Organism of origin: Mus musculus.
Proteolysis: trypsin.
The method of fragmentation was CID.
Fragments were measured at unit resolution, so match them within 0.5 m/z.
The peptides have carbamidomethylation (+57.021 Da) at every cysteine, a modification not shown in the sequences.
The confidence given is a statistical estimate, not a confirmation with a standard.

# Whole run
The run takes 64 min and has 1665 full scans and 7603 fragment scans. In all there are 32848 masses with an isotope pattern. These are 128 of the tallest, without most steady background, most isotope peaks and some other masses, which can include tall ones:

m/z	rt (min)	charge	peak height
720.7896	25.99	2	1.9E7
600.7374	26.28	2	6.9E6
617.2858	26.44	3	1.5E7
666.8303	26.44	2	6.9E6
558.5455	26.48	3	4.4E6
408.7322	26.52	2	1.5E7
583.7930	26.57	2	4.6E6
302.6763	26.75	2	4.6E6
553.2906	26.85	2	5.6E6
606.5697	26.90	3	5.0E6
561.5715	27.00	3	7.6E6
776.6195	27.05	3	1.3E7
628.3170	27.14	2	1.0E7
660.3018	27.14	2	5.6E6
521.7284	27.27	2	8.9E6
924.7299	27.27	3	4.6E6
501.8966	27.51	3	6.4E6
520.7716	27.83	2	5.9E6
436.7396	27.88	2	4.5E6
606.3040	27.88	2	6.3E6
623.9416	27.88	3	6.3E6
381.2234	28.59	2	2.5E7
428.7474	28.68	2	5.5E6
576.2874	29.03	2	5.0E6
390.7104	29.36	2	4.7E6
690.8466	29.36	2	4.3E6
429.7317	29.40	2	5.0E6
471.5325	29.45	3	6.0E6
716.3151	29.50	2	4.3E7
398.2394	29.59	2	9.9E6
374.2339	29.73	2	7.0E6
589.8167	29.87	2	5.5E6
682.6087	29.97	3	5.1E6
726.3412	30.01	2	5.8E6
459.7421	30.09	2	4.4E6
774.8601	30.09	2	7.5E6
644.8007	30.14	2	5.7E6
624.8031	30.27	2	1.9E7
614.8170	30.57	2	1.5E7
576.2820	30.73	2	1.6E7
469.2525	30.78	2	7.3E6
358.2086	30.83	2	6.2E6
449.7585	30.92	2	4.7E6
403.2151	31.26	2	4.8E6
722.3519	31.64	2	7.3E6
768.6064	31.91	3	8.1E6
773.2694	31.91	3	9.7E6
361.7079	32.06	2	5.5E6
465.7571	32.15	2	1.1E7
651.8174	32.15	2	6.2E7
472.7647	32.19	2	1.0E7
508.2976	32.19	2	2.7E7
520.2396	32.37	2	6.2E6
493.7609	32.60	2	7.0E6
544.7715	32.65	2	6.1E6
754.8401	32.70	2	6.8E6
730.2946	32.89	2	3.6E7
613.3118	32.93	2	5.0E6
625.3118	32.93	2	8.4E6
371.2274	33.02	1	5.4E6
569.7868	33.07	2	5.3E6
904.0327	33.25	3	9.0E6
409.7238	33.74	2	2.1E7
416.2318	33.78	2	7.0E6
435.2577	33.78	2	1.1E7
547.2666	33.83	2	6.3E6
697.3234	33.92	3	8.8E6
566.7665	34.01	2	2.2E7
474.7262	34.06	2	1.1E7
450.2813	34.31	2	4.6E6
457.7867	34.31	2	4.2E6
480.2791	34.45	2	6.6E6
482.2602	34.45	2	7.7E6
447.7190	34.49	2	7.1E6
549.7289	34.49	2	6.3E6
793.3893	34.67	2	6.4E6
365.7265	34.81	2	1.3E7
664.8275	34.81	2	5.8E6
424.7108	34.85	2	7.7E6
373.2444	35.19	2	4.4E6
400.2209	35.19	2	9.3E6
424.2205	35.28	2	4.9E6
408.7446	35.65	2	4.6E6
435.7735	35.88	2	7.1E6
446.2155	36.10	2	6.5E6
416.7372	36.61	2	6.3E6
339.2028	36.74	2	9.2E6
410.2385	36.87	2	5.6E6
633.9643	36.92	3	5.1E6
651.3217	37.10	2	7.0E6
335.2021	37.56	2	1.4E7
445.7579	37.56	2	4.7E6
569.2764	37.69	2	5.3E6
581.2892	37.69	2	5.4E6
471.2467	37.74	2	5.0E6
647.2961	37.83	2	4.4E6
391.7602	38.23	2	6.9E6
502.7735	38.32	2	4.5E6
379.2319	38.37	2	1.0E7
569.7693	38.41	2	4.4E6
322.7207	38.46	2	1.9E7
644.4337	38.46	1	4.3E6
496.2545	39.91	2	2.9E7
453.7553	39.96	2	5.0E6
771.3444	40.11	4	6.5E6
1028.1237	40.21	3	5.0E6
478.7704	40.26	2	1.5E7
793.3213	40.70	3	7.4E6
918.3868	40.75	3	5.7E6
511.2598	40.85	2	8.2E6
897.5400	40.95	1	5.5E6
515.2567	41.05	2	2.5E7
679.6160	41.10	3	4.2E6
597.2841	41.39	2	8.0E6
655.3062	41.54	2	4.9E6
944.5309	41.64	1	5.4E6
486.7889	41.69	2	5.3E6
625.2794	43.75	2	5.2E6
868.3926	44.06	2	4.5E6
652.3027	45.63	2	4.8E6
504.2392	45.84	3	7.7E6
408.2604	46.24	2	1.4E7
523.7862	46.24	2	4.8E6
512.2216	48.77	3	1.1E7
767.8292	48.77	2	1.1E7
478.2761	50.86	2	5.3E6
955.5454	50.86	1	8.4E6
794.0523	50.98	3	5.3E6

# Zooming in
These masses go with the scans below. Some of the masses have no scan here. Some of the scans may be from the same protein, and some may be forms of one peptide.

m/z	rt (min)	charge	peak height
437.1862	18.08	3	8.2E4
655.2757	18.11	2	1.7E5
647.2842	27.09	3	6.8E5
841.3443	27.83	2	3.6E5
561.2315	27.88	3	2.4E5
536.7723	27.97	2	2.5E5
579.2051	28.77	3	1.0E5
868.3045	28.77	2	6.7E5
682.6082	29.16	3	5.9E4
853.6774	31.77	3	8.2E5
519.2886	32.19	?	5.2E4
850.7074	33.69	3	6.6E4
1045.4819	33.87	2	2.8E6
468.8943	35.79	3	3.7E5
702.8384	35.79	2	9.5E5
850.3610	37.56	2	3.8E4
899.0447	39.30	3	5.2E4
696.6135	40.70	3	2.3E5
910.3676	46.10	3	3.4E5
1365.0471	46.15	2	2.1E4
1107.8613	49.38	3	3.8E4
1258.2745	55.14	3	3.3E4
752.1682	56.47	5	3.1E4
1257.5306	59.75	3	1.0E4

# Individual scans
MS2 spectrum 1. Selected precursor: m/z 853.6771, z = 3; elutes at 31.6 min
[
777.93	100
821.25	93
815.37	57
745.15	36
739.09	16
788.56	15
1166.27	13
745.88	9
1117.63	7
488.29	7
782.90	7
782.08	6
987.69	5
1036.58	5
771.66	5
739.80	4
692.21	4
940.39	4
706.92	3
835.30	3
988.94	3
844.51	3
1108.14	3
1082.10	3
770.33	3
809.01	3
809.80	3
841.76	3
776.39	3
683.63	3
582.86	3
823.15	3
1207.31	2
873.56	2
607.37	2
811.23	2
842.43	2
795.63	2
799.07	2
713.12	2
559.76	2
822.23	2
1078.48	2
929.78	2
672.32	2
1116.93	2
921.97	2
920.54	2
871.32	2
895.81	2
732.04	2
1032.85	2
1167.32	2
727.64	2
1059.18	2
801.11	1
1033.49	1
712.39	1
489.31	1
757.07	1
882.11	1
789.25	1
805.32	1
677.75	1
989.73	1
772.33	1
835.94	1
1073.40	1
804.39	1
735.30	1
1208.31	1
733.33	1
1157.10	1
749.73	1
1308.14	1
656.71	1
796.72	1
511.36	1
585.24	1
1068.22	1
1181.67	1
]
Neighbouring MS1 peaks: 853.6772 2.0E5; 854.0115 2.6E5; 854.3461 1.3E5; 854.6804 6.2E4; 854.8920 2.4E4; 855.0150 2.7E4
Best match: VEPAWHDQDETSS(ph)VKS(ph)DGAGGAR
Confidence in the match: 35%
Could also be: VEPAWHDQDETS(ph)SVKS(ph)DGAGGAR (prob. 30%); VEPAWHDQDET(ph)SSVKS(ph)DGAGGAR (prob. 25%)
From: La-related protein 1 (Larp1, Q6ZQ58)
Fragment matches for the leading candidate: 488.29 (y6); 770.33 (y8 +S(ph)D); 582.86 (y11^2 +S(ph)VK); 799.07 (y15^2); 1082.10 (y19^2); 1166.27 (y21^2 +PA); 777.93 (y21^3); 835.30 (b7); 1078.48 (b9 +QD); 1036.58 (b17^2); 672.32 (y8-H3PO4); 929.78 (b16-H3PO4^2); 987.69 (b17-H3PO4^2); 745.15 (y21-H3PO4^3 or y20^3); 821.25 (precursor-H3PO4^3); 489.31 (y6+i)

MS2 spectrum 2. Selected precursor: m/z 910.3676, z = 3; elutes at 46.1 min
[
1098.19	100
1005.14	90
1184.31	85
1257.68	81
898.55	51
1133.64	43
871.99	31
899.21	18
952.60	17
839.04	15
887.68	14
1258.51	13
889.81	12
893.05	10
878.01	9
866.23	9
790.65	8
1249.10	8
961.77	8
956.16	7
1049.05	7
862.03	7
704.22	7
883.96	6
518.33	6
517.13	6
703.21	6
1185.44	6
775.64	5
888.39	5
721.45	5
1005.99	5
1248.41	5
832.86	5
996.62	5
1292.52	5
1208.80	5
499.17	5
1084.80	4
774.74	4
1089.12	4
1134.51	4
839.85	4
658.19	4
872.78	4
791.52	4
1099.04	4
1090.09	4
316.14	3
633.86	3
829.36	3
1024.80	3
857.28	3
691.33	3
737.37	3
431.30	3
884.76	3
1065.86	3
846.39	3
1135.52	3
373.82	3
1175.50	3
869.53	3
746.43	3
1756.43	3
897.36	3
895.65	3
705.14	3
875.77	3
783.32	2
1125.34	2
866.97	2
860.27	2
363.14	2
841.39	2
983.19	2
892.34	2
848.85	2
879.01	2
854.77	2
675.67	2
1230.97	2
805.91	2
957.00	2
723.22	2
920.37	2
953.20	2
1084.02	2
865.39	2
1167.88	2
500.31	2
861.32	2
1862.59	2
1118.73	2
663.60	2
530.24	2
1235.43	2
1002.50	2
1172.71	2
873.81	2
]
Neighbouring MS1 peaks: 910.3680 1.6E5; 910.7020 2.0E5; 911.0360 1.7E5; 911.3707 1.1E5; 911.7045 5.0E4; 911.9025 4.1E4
Best match: NTFTAWSEEDS(ph)DYEIDDRDVNK
Confidence in the match: 95%
From: La-related protein 1 (Larp1, Q6ZQ58)
Fragment matches: 746.43 (y6); 691.33 (y11^2); 774.74 (y12^2 +S(ph)); 1005.14 (y16^2); 1098.19 (y17^2 +W); 1133.64 (y18^2 +A); 1184.31 (y19^2 +T); 1257.68 (y20^2 +F); 839.04 (y20^3); 363.14 (b3 +NTF); 721.45 (b6 +TAW); 783.32 (y13-H3PO4^2); 887.68 (y14-H2O^2); 952.60 (y15-H2O^2); 1049.05 (y17-H3PO4^2); 1208.80 (y20-H3PO4^2); 829.36 (b14-H3PO4^2); 878.01 (precursor-H3PO4^3)

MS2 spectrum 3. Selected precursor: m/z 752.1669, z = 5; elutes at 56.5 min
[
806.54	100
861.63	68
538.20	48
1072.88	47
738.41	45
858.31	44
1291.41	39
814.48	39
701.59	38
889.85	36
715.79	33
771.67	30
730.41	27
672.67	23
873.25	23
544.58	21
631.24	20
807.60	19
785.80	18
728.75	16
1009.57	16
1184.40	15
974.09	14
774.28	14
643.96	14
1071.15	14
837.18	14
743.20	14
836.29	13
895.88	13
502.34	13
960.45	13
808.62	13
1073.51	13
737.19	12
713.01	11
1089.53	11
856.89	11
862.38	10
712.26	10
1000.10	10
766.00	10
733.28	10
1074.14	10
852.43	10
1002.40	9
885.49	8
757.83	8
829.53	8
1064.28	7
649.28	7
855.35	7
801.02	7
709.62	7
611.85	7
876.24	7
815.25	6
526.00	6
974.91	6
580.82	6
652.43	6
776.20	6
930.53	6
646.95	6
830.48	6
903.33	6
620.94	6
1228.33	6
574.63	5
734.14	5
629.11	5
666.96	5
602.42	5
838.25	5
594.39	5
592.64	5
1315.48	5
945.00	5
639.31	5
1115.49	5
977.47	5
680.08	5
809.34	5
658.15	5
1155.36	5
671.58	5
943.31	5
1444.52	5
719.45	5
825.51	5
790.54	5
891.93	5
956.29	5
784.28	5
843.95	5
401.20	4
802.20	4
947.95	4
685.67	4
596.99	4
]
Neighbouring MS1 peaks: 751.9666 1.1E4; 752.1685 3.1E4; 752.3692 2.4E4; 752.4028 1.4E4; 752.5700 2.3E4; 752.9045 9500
Best match: SLLPNSSQDELMEVEKSEQPLSQVLPSLS(ph)PEHK picked at isotope +1
Confidence in the match: 55%
Could also be: SLLPNSSQDELMEVEKSEQPLSQVLPS(ph)LSPEHK picked at isotope +1 (prob. 15%); SLLPNSSQDELMEVEKSEQPLS(ph)QVLPSLSPEHK picked at isotope +1 (prob. 5%)
From: Serine/arginine repetitive matrix protein 2 (Srrm2, Q8BTI8), if the peptide is right
Fragment matches for the leading candidate: 790.54 (y6); 701.59 (y12^2); 806.54 (y14^2 +PL); 738.41 (y19^3); 771.67 (y20^3 +V); 814.48 (y21^3 +E); 858.31 (y22^3 +M); 895.88 (y23^3 +L); 1184.40 (b11); 1315.48 (b12 +M); 1444.52 (b13 +E); 1072.88 (b19^2); 652.43 (y12-H3PO4^2); 1000.10 (b18-H2O^2); 757.83 (y13^2 or y14-H3PO4^2)

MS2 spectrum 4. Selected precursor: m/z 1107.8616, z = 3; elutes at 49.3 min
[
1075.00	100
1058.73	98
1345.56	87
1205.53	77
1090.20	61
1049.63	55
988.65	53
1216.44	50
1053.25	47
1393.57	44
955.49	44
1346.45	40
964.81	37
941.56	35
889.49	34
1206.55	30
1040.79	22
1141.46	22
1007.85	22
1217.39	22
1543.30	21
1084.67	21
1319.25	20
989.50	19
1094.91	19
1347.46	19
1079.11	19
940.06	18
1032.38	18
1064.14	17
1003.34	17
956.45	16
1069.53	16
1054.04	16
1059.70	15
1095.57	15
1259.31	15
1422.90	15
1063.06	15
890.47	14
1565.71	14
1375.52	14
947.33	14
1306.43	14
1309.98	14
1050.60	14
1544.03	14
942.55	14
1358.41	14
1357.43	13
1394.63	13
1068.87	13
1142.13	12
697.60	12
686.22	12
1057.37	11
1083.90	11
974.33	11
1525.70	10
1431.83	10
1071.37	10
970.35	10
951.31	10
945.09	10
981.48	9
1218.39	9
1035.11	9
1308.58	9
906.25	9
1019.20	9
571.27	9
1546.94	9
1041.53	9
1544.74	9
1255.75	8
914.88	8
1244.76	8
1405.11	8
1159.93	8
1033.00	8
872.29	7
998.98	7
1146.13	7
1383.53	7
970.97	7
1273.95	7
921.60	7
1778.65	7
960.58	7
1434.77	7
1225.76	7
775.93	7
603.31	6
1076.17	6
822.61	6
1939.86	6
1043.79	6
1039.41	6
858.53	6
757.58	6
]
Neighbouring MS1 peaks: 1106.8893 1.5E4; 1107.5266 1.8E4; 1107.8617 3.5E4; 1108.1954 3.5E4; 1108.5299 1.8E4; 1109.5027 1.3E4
Best match: RDTSSNDINGGVEPTPSTVSTPS(ph)PSADLLGLR picked at isotope +1
Confidence in the match: 95%
From: AP-2 complex subunit alpha-1 (Ap2a1, P17426)
Fragment matches: 571.27 (y5); 686.22 (y6 +D); 757.58 (y7 +A); 941.56 (y9 +PS); 1205.53 (y11 +PS(ph)); 603.31 (y11^2); 1306.43 (y12 +T); 1393.57 (y13 +S); 940.06 (y18^2); 988.65 (y19^2 +P); 1053.25 (y20^2 +E); 1159.93 (y23^2 +GGV); 1003.34 (b9); 1345.56 (b13); 914.88 (b18^2); 964.81 (b19^2 +V); 1007.85 (b20^2 +S); 1058.73 (b21^2 +T); 872.29 (b8-NH3); 955.49 (b19-H2O^2); 998.98 (b20-H2O^2); 1049.63 (b21-H2O^2); 1141.46 (b23-H3PO4^2); 1383.53 (b28-H3PO4^2); 1032.38 (a10); 889.49 (y17^2 or b8); 1216.44 (b12 or y24^2); 1375.52 (b27^2 or y13-H2O); 1525.70 (b15-H2O or y30^2); 1075.00 (precursor-H3PO4^3); 942.55 (y9+i); 1206.55 (y11+i); 1346.45 (b13+i)

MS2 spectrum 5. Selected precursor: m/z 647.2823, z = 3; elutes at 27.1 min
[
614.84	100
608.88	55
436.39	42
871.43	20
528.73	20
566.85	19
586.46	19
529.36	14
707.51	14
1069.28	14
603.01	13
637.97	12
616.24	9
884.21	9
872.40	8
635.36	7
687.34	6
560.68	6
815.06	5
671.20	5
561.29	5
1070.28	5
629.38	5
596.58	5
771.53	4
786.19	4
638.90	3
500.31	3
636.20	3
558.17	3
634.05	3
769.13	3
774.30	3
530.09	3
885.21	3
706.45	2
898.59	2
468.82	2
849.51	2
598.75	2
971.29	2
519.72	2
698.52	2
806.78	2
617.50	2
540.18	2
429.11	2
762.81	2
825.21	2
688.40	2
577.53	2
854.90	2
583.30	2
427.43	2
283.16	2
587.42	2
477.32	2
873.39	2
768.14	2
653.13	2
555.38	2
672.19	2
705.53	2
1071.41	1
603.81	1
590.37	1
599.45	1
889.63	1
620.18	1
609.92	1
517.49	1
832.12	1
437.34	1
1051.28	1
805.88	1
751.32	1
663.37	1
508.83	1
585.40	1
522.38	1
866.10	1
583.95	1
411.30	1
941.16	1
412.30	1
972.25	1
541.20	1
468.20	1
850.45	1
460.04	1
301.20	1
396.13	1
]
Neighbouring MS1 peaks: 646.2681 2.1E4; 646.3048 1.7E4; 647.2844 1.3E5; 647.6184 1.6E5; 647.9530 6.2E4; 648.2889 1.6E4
Best match: SGSS(ph)QELDGKPSASPQER
Confidence in the match: 70%
Could also be: SGS(ph)SQELDGKPSASPQER (prob. 25%)
From: Serine/arginine repetitive matrix protein 2 (Srrm2, Q8BTI8)
Fragment matches for the leading candidate: 529.36 (y4); 616.24 (y5 +S); 687.34 (y6 +A); 774.30 (y7 +S); 871.43 (y8 +P); 436.39 (y8^2); 500.31 (y9^2 +K); 528.73 (y10^2 +G); 586.46 (y11^2 +D); 707.51 (y13^2 +EL); 771.53 (y14^2 +Q); 898.59 (y16^2 +SS(ph)); 769.13 (b7); 884.21 (b8 +D); 1069.28 (b10 +GK); 849.51 (y16-H3PO4^2); 566.85 (y16-H3PO4^3); 558.17 (b6-H3PO4); 637.97 (b6-H2O); 671.20 (b7-H3PO4); 786.19 (b8-H3PO4); 971.29 (b10-H3PO4); 614.84 (precursor-H3PO4^3); 638.90 (b6-H2O+i); 672.19 (b7-H3PO4+i); 688.40 (y6+i); 872.40 (y8+i); 885.21 (b8+i); 972.25 (b10-H3PO4+i); 1070.28 (b10+i)

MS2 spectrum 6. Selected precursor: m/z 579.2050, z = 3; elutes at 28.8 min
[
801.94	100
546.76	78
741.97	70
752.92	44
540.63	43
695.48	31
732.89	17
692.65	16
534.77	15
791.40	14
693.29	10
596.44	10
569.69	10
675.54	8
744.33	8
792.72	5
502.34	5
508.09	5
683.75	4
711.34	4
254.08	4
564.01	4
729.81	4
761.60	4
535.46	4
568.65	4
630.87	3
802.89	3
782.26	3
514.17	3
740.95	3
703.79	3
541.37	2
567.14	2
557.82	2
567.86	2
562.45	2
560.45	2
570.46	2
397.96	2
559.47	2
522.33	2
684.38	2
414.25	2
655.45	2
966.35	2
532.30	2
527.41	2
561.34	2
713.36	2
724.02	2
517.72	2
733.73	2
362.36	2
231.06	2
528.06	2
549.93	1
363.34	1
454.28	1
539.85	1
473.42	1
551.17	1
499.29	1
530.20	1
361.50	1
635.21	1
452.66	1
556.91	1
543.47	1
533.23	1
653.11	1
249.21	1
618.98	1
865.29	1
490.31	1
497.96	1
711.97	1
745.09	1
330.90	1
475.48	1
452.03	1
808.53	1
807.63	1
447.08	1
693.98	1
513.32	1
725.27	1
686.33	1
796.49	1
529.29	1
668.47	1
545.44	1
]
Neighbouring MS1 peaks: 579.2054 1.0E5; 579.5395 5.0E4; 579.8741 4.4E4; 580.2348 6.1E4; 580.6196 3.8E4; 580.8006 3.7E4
Best match: GPVPMRRDS(ph)DS(ph)EDD
Confidence in the match: 99%
From: Phosducin-like protein 3 (Pdcl3, Q8BVF2)
Fragment matches: 693.29 (y10^2); 741.97 (y11^2 +P); 791.40 (y12^2 +V); 254.08 (b3 +GPV); 596.44 (b10^2); 744.33 (b12^2 +S(ph)E); 801.94 (b13^2 +D); 534.77 (b13^3); 540.63 (y8-H2O^2); 692.65 (y11-H3PO4^2); 732.89 (y11-H2O^2); 630.87 (b11-H3PO4^2); 695.48 (b12-H3PO4^2); 752.92 (b13-H3PO4^2); 546.76 (precursor-H3PO4^3)

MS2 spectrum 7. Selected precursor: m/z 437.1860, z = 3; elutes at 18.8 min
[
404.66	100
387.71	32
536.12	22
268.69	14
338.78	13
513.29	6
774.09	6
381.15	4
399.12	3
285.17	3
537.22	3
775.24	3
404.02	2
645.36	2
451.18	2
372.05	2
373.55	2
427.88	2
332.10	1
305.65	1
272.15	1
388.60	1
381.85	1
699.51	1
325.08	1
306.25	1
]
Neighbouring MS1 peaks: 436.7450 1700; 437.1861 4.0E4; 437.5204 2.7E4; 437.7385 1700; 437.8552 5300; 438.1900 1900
Best match: RQPS(ph)PQPS(ph)PR
Confidence in the match: 98%
From: Serine/arginine repetitive matrix protein 2 (Srrm2, Q8BTI8)
Fragment matches: 536.12 (y4); 268.69 (y4^2); 381.15 (y6^2 +PQ); 513.29 (y8^2 +PS(ph)); 285.17 (b2 +RQ); 774.09 (b6); 387.71 (b6^2); 372.05 (y6-H2O^2); 451.18 (b4-H3PO4); 338.78 (b6-H3PO4^2); 404.66 (precursor-H3PO4^3); 537.22 (y4+i); 775.24 (b6+i)

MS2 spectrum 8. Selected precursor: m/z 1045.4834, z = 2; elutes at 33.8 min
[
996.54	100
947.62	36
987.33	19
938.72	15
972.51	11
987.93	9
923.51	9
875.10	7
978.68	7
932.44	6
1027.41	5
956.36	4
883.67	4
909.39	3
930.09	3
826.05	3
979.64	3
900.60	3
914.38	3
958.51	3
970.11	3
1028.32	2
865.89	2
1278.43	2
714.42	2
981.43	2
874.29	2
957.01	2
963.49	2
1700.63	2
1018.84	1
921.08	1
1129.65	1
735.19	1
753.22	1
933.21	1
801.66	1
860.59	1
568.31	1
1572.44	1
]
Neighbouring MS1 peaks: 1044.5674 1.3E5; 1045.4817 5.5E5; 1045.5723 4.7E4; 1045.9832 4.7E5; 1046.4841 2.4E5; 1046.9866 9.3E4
Best match: SSS(ph)PVTELTARS(ph)PVKQDK
Confidence in the match: 40%
Could also be: SSS(ph)PVT(ph)ELTARSPVKQDK (prob. 30%); SSS(ph)PVTELT(ph)ARSPVKQDK (prob. 10%)
From: Serine/arginine repetitive matrix protein 2 (Srrm2, Q8BTI8)
Fragment matches for the leading candidate: 714.42 (y6); 875.10 (y15^2); 958.51 (y16^2 +S(ph)); 972.51 (b17^2); 826.05 (y15-H3PO4^2); 909.39 (y16-H3PO4^2); 1278.43 (b12-H3PO4); 923.51 (b17-H3PO4^2); 996.54 (precursor-H3PO4^2)

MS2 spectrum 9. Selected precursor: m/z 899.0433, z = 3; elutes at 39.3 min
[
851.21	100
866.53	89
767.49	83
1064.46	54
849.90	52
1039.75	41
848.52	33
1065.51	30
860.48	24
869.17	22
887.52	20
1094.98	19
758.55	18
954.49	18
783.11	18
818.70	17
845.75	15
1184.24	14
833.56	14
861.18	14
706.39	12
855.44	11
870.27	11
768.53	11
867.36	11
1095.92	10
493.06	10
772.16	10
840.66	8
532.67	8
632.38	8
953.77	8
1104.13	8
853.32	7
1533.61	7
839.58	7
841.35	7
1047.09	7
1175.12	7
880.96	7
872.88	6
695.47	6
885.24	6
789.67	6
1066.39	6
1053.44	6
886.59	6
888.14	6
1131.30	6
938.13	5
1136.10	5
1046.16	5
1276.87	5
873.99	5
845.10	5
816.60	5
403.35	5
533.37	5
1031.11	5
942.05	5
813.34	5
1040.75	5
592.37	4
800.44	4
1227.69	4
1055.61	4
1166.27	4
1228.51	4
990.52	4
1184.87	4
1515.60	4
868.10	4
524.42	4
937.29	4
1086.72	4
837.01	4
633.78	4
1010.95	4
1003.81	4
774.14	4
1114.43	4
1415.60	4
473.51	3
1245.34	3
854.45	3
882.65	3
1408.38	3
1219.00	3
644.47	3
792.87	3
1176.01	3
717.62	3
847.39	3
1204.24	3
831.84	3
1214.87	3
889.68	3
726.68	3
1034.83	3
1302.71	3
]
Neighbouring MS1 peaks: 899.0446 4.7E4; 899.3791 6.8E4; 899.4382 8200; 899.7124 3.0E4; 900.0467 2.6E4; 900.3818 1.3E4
Best match: SGPSCEGNLGGDRYT(ph)PNFNVSSSGR
Confidence in the match: 98%
From: RNA-binding motif protein, Y chromosome, family 9 (Rbmyf9, Q60990) (or a close relative)
Fragment matches: 493.06 (y5); 592.37 (y6 +V); 706.39 (y7 +N); 853.32 (y8 +F); 1064.46 (y10 +PN); 532.67 (y10^2); 783.11 (y13^2 +RYT(ph)); 840.66 (y14^2 +D); 869.17 (y15^2 +G); 953.77 (y17^2 +LG); 1010.95 (y18^2 +N); 1039.75 (y19^2 +G); 1104.13 (y20^2 +E); 1184.24 (y21^2 +C); 851.21 (y23^3 +PS); 1131.30 (b12); 848.52 (y16-H3PO4^2); 990.52 (y19-H3PO4^2); 1094.98 (y20-H2O^2); 772.16 (b8-NH3); 1533.61 (b15-H3PO4); 767.49 (b15-H3PO4^2); 872.88 (b17-H3PO4^2); 818.70 (y22^3 or y23-H3PO4^3); 866.53 (precursor-H3PO4^3); 854.45 (y8+i); 1065.51 (y10+i)

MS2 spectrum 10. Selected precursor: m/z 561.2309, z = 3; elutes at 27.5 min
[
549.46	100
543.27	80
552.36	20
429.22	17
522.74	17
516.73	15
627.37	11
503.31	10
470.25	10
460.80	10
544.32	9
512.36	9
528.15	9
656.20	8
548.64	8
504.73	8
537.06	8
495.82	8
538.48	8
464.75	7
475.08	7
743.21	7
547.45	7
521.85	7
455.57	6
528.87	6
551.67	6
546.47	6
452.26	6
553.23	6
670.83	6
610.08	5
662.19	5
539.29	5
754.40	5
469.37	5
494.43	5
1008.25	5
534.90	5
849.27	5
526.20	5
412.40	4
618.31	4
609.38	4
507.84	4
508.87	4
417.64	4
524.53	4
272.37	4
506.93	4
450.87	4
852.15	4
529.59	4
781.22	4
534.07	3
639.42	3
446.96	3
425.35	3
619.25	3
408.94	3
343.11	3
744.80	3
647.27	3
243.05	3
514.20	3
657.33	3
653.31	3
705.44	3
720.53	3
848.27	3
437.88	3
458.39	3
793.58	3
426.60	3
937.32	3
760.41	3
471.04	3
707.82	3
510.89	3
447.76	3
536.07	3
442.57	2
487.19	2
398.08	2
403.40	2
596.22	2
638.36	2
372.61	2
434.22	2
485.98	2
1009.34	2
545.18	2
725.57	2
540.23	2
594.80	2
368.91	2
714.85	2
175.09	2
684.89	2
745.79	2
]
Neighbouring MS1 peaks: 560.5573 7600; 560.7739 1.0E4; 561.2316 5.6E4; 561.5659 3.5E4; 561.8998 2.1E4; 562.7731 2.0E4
Best match: SSS(ph)PRGEASSLNGESH
Confidence in the match: 95%
From: YY1-associated factor 2 (Yaf2, Q99LW6)
Fragment matches: 243.05 (y2 +SH); 429.22 (y4 +GE); 543.27 (y5 +N); 656.20 (y6 +L); 743.21 (y7 +S); 503.31 (y14^3); 175.09 (b2 +SS); 781.22 (b7); 470.25 (b9^2 +AS); 627.37 (b12^2 +SLN); 464.75 (b10-H3PO4^2); 504.73 (b10-H2O^2); 714.85 (b15-H3PO4^2); 657.33 (y6+i)

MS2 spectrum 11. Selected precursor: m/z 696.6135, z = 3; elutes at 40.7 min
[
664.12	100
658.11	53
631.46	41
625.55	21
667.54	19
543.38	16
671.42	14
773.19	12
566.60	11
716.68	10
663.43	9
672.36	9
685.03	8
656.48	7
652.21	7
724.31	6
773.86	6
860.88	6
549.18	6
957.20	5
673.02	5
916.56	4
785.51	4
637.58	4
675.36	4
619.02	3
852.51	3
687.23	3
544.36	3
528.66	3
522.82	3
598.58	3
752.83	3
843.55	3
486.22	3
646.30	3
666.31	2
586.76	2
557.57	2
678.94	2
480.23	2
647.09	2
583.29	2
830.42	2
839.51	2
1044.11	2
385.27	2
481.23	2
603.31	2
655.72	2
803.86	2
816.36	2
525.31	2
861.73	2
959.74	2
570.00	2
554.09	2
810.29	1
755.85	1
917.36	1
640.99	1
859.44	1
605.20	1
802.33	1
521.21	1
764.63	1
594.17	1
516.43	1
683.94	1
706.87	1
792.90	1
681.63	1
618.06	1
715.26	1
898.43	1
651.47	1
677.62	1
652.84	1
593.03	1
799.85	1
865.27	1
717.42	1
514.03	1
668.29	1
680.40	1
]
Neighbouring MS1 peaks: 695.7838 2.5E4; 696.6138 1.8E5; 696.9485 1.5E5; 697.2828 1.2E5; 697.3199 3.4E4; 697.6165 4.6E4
Best match: S(ph)RSS(ph)S(ph)PDSKMELGTPLR
Confidence in the match: 45%
Could also be: S(ph)RS(ph)SS(ph)PDSKMELGTPLR (prob. 25%); SRS(ph)S(ph)S(ph)PDSKMELGTPLR (prob. 25%)
From: Serine/arginine repetitive matrix protein 2 (Srrm2, Q8BTI8)
Fragment matches for the leading candidate: 543.38 (y5); 656.48 (y6 +L); 785.51 (y7 +E); 916.56 (y8 +M); 566.60 (y10^2 +SK); 957.20 (b7); 586.76 (b9^2 +SK); 652.21 (b10^2 +M); 716.68 (b11^2 +E); 773.19 (b12^2 +L); 663.43 (y12-H2O^2); 480.23 (b4-H3PO4); 724.31 (b12-H3PO4^2); 752.83 (b13-H3PO4^2); 664.12 (precursor-H3PO4^3); 544.36 (y5+i); 917.36 (y8+i)

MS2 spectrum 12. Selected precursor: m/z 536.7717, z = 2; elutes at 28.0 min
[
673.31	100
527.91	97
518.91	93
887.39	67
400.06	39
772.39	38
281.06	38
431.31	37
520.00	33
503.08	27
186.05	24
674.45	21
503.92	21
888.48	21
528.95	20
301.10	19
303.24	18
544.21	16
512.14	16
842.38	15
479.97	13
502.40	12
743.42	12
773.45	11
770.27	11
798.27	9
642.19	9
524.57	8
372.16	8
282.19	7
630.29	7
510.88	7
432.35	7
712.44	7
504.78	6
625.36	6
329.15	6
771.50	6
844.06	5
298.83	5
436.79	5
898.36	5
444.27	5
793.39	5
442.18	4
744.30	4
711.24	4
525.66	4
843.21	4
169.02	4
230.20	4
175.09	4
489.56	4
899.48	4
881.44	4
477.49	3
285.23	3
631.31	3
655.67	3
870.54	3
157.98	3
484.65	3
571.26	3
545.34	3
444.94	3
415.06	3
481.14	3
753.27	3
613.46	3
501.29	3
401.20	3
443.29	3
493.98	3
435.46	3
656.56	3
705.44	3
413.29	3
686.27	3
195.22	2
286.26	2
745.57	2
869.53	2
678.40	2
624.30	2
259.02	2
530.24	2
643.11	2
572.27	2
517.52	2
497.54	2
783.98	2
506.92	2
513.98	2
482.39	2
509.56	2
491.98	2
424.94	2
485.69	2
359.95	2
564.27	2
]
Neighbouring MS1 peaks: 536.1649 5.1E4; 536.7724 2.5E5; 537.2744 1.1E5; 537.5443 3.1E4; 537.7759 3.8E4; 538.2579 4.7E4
Best match: NADVELQQR
Confidence in the match: 99%
From: AP-2 complex subunit alpha-1 (Ap2a1, P17426) (or a close relative)
Fragment matches: 175.09 (y1 +R); 303.24 (y2 +Q); 431.31 (y3 +Q); 544.21 (y4 +L); 673.31 (y5 +E); 772.39 (y6 +V); 887.39 (y7 +D); 479.97 (y8^2 +A); 186.05 (b2 +NA); 301.10 (b3 +D); 400.06 (b4 +V); 642.19 (b6 +EL); 770.27 (b7 +Q); 898.36 (b8 +Q); 169.02 (b2-NH3); 512.14 (b5-NH3); 624.30 (b6-H2O); 753.27 (b7-NH3); 881.44 (b8-NH3); 527.91 (precursor-H2O^2); 401.20 (b4+i); 432.35 (y3+i); 545.34 (y4+i); 643.11 (b6+i); 674.45 (y5+i); 773.45 (y6+i); 888.48 (y7+i)

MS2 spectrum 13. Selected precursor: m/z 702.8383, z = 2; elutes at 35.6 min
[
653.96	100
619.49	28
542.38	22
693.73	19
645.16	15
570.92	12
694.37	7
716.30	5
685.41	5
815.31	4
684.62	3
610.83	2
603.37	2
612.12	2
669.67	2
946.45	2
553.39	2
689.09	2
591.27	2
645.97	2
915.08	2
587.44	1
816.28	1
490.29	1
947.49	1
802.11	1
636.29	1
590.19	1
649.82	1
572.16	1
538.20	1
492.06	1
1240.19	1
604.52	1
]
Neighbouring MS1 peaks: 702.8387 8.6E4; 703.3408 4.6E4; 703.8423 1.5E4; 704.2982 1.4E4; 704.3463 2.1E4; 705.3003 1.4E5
Best match: S(ph)PGHMVILNQTK
Confidence in the match: 99%
From: SAFB-like transcription modulator (Sltm, Q8CH25)
Fragment matches: 603.37 (y5); 716.30 (y6 +I); 815.31 (y7 +V); 946.45 (y8 +M); 542.38 (y9^2 +H); 570.92 (y10^2 +G); 619.49 (y11^2 +P); 492.06 (b5-H3PO4); 591.27 (b6-H3PO4); 653.96 (precursor-H3PO4^2); 693.73 (precursor-H2O^2); 604.52 (y5+i); 816.28 (y7+i); 947.49 (y8+i)

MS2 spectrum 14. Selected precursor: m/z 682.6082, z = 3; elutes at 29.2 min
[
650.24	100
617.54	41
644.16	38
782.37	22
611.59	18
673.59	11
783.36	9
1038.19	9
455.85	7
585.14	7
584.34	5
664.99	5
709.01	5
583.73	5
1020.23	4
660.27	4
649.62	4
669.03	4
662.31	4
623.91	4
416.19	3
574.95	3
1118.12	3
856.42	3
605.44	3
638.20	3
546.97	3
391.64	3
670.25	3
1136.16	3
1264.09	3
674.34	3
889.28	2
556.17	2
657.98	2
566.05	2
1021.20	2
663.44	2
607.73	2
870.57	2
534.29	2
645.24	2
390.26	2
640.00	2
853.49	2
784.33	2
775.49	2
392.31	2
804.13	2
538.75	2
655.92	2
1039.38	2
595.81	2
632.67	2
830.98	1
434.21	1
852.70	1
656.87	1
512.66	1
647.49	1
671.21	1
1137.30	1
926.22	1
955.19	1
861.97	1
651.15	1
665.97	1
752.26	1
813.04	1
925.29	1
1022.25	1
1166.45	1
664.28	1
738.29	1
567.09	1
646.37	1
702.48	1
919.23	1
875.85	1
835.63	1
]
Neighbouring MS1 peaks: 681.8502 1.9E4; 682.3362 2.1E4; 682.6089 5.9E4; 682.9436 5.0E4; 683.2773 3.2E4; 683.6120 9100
Best match: HASS(ph)S(ph)PES(ph)LKPTPAPGSR
Confidence in the match: 45%
Could also be: HAS(ph)SS(ph)PES(ph)LKPTPAPGSR (prob. 25%); HAS(ph)S(ph)SPES(ph)LKPTPAPGSR (prob. 20%)
From: Serine/arginine repetitive matrix protein 2 (Srrm2, Q8BTI8)
Fragment matches for the leading candidate: 416.19 (y4); 782.37 (y8); 856.42 (b7); 1136.16 (b9 +S(ph)L); 546.97 (y11-H3PO4^2); 611.59 (y12-H3PO4^2); 870.57 (y16-H3PO4^2); 1038.19 (b9-H3PO4); 583.73 (b10-H3PO4^2); 650.24 (precursor-H3PO4^3); 783.36 (y8+i); 1039.38 (b9-H3PO4+i); 1137.30 (b9+i)

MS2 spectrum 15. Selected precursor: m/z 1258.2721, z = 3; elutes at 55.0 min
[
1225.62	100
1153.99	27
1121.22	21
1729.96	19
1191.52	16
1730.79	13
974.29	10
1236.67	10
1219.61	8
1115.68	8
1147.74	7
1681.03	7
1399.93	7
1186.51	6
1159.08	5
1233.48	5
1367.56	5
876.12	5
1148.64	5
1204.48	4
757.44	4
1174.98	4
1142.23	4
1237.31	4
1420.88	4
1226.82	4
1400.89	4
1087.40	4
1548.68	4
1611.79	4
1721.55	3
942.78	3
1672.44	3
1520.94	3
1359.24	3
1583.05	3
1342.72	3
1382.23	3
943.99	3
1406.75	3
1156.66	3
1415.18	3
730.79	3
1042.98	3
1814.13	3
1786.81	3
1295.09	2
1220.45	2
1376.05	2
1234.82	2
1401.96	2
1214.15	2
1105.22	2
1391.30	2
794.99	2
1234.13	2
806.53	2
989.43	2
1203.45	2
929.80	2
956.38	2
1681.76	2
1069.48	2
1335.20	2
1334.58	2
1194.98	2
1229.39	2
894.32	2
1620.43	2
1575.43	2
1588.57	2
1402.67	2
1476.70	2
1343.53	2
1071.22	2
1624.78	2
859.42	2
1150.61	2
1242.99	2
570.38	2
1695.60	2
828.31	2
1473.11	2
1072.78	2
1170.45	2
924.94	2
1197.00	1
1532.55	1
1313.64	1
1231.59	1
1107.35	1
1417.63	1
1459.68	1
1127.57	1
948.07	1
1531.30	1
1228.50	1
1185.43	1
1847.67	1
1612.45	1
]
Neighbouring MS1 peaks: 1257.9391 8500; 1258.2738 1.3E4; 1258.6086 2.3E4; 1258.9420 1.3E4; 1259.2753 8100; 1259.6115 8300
Best match: SLLPNSSQDELM(ox)EVEKSEQPLSQVLPSLS(ph)PEHK picked at isotope +1
Confidence in the match: 30%
Could also be: SLLPNSSQDELM(ox)EVEKSEQPLSQ(deam)VLPSLS(ph)PEHK (prob. 20%); SLLPNSSQDELM(ox)EVEKSEQ(deam)PLSQVLPSLS(ph)PEHK (prob. 20%); SLLPN(deam)SSQDELM(ox)EVEKSEQPLSQVLPSLS(ph)PEHK (prob. 15%)
From: Serine/arginine repetitive matrix protein 2 (Srrm2, Q8BTI8), if the peptide is right
Fragment matches for the leading candidate: 974.29 (y8); 1087.40 (y9 +L); 1186.51 (y10 +V); 1611.79 (y14); 806.53 (y14^2); 1729.96 (y30^2); 1153.99 (y30^3); 1191.52 (y31^3 +L); 1399.93 (b25^2); 956.38 (y8-H2O); 989.43 (y9-H3PO4); 757.44 (y14-H3PO4^2); 1583.05 (b29-H3PO4^2); 1225.62 (precursor-H3PO4^3)

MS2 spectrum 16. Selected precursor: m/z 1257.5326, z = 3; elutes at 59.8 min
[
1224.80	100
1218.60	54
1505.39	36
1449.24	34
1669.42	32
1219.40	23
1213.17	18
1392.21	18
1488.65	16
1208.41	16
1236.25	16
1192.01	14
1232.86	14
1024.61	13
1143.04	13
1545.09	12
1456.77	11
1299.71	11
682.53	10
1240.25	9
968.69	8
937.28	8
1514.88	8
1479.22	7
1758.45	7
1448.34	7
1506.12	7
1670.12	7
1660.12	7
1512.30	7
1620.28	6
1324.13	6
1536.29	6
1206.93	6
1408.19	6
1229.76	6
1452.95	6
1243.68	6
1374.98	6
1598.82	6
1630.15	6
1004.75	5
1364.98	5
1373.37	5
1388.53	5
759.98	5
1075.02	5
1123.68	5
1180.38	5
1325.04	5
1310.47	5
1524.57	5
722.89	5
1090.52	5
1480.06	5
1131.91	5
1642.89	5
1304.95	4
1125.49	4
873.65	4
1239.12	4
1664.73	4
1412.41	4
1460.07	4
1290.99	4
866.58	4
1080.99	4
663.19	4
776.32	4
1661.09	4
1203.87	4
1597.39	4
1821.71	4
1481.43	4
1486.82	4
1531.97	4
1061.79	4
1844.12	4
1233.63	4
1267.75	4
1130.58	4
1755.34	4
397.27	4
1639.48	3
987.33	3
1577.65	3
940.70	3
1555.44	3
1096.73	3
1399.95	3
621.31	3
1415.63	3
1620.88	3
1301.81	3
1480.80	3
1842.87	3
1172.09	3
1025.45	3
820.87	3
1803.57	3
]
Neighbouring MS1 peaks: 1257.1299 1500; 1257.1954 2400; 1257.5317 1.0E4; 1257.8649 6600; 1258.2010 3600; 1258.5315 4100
Best match: NHT(ph)PMVINSDT(ph)DEEEEEEEEEVSAALTLAHLK picked at isotope +1
Confidence in the match: 65%
Could also be: NHT(ph)PMVINS(ph)DTDEEEEEEEEEVSAALTLAHLK picked at isotope +1 (prob. 20%); N(deam)HT(ph)PMVINS(ph)DTDEEEEEEEEEVSAALTLAHLK (prob. 10%)
From: a variant or close relative of Mediator of DNA damage checkpoint protein 1 (Mdc1, Q5PSV9)
Fragment matches for the leading candidate: 397.27 (y3 +HLK); 682.53 (y6 +TLA); 866.58 (y8 +AL); 1024.61 (y10 +SA); 1123.68 (y11 +V); 1143.04 (y20^2); 1392.21 (y24^2); 1449.24 (y25^2 +N); 1505.39 (y26^2 +I); 1669.42 (y29^2 +PMV); 987.33 (b8); 1130.58 (b18^2); 1299.71 (y23-H3PO4^2); 1456.77 (y26-H3PO4^2); 1620.28 (y29-H3PO4^2); 1192.01 (y21-NH3^2 or y21-H2O^2); 1224.80 (precursor-H3PO4^3); 1025.45 (y10+i)

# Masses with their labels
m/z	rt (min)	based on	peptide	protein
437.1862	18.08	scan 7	RQPS(ph)PQPS(ph)PR	Srrm2
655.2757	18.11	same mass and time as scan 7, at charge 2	RQPS(ph)PQPS(ph)PR	Srrm2
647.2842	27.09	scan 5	SGSS(ph)QELDGKPSASPQER (site uncertain)	Srrm2
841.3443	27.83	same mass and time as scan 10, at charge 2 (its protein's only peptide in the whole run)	SSS(ph)PRGEASSLNGESH	Yaf2 (rests on one peptide)
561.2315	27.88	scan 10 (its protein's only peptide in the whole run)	SSS(ph)PRGEASSLNGESH	Yaf2 (rests on one peptide)
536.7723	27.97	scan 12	NADVELQQR	Ap2a1 (or a close relative)
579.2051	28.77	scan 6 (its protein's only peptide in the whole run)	GPVPMRRDS(ph)DS(ph)EDD	Pdcl3 (rests on one peptide)
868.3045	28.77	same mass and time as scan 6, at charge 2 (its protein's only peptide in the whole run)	GPVPMRRDS(ph)DS(ph)EDD	Pdcl3 (rests on one peptide)
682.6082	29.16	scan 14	HASS(ph)S(ph)PES(ph)LKPTPAPGSR (site uncertain)	Srrm2
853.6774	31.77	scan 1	VEPAWHDQDETSS(ph)VKS(ph)DGAGGAR (site uncertain)	Larp1
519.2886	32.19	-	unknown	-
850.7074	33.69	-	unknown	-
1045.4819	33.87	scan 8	SSS(ph)PVTELTARS(ph)PVKQDK (site uncertain)	Srrm2
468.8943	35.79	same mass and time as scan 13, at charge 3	S(ph)PGHMVILNQTK	Sltm
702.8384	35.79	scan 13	S(ph)PGHMVILNQTK	Sltm
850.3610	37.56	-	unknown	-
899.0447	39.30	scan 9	SGPSCEGNLGGDRYT(ph)PNFNVSSSGR	Rbmyf9 (or a close relative)
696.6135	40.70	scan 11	S(ph)RSS(ph)S(ph)PDSKMELGTPLR (site uncertain)	Srrm2
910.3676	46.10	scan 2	NTFTAWSEEDS(ph)DYEIDDRDVNK	Larp1
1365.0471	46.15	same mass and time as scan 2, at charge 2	NTFTAWSEEDS(ph)DYEIDDRDVNK	Larp1
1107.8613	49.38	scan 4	RDTSSNDINGGVEPTPSTVSTPS(ph)PSADLLGLR picked at isotope +1	Ap2a1
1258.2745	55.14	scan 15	SLLPNSSQDELM(ox)EVEKSEQPLSQVLPSLS(ph)PEHK picked at isotope +1 (only a guess)	Srrm2, if the peptide is right
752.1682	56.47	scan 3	SLLPNSSQDELMEVEKSEQPLSQVLPSLS(ph)PEHK picked at isotope +1 (uncertain)	Srrm2, if the peptide is right
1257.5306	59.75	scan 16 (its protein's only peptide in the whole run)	NHT(ph)PMVINSDT(ph)DEEEEEEEEEVSAALTLAHLK picked at isotope +1 (modification uncertain)	a variant or close relative of Mdc1 (rests on one peptide)

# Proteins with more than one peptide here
- Scans 1 and 2: 2 peptides of La-related protein 1 (Larp1, Q6ZQ58). These scans cover residues 287-309 and 598-619 of its 1072 residues.
- Scans 4 and 12: 2 peptides of AP-2 complex subunit alpha-1 (Ap2a1, P17426). These scans cover residues 571-579 and 633-664 of its 977 residues. 1 of the peptides could also come from a close relative.
- Scans 5, 7, 8, 11 and 14: 5 peptides of Serine/arginine repetitive matrix protein 2 (Srrm2, Q8BTI8). These scans cover residues 431-448, 942-958, 1066-1083, 1495-1512 and 2653-2662 of its 2703 residues. Scans 3 and 15 may belong here too.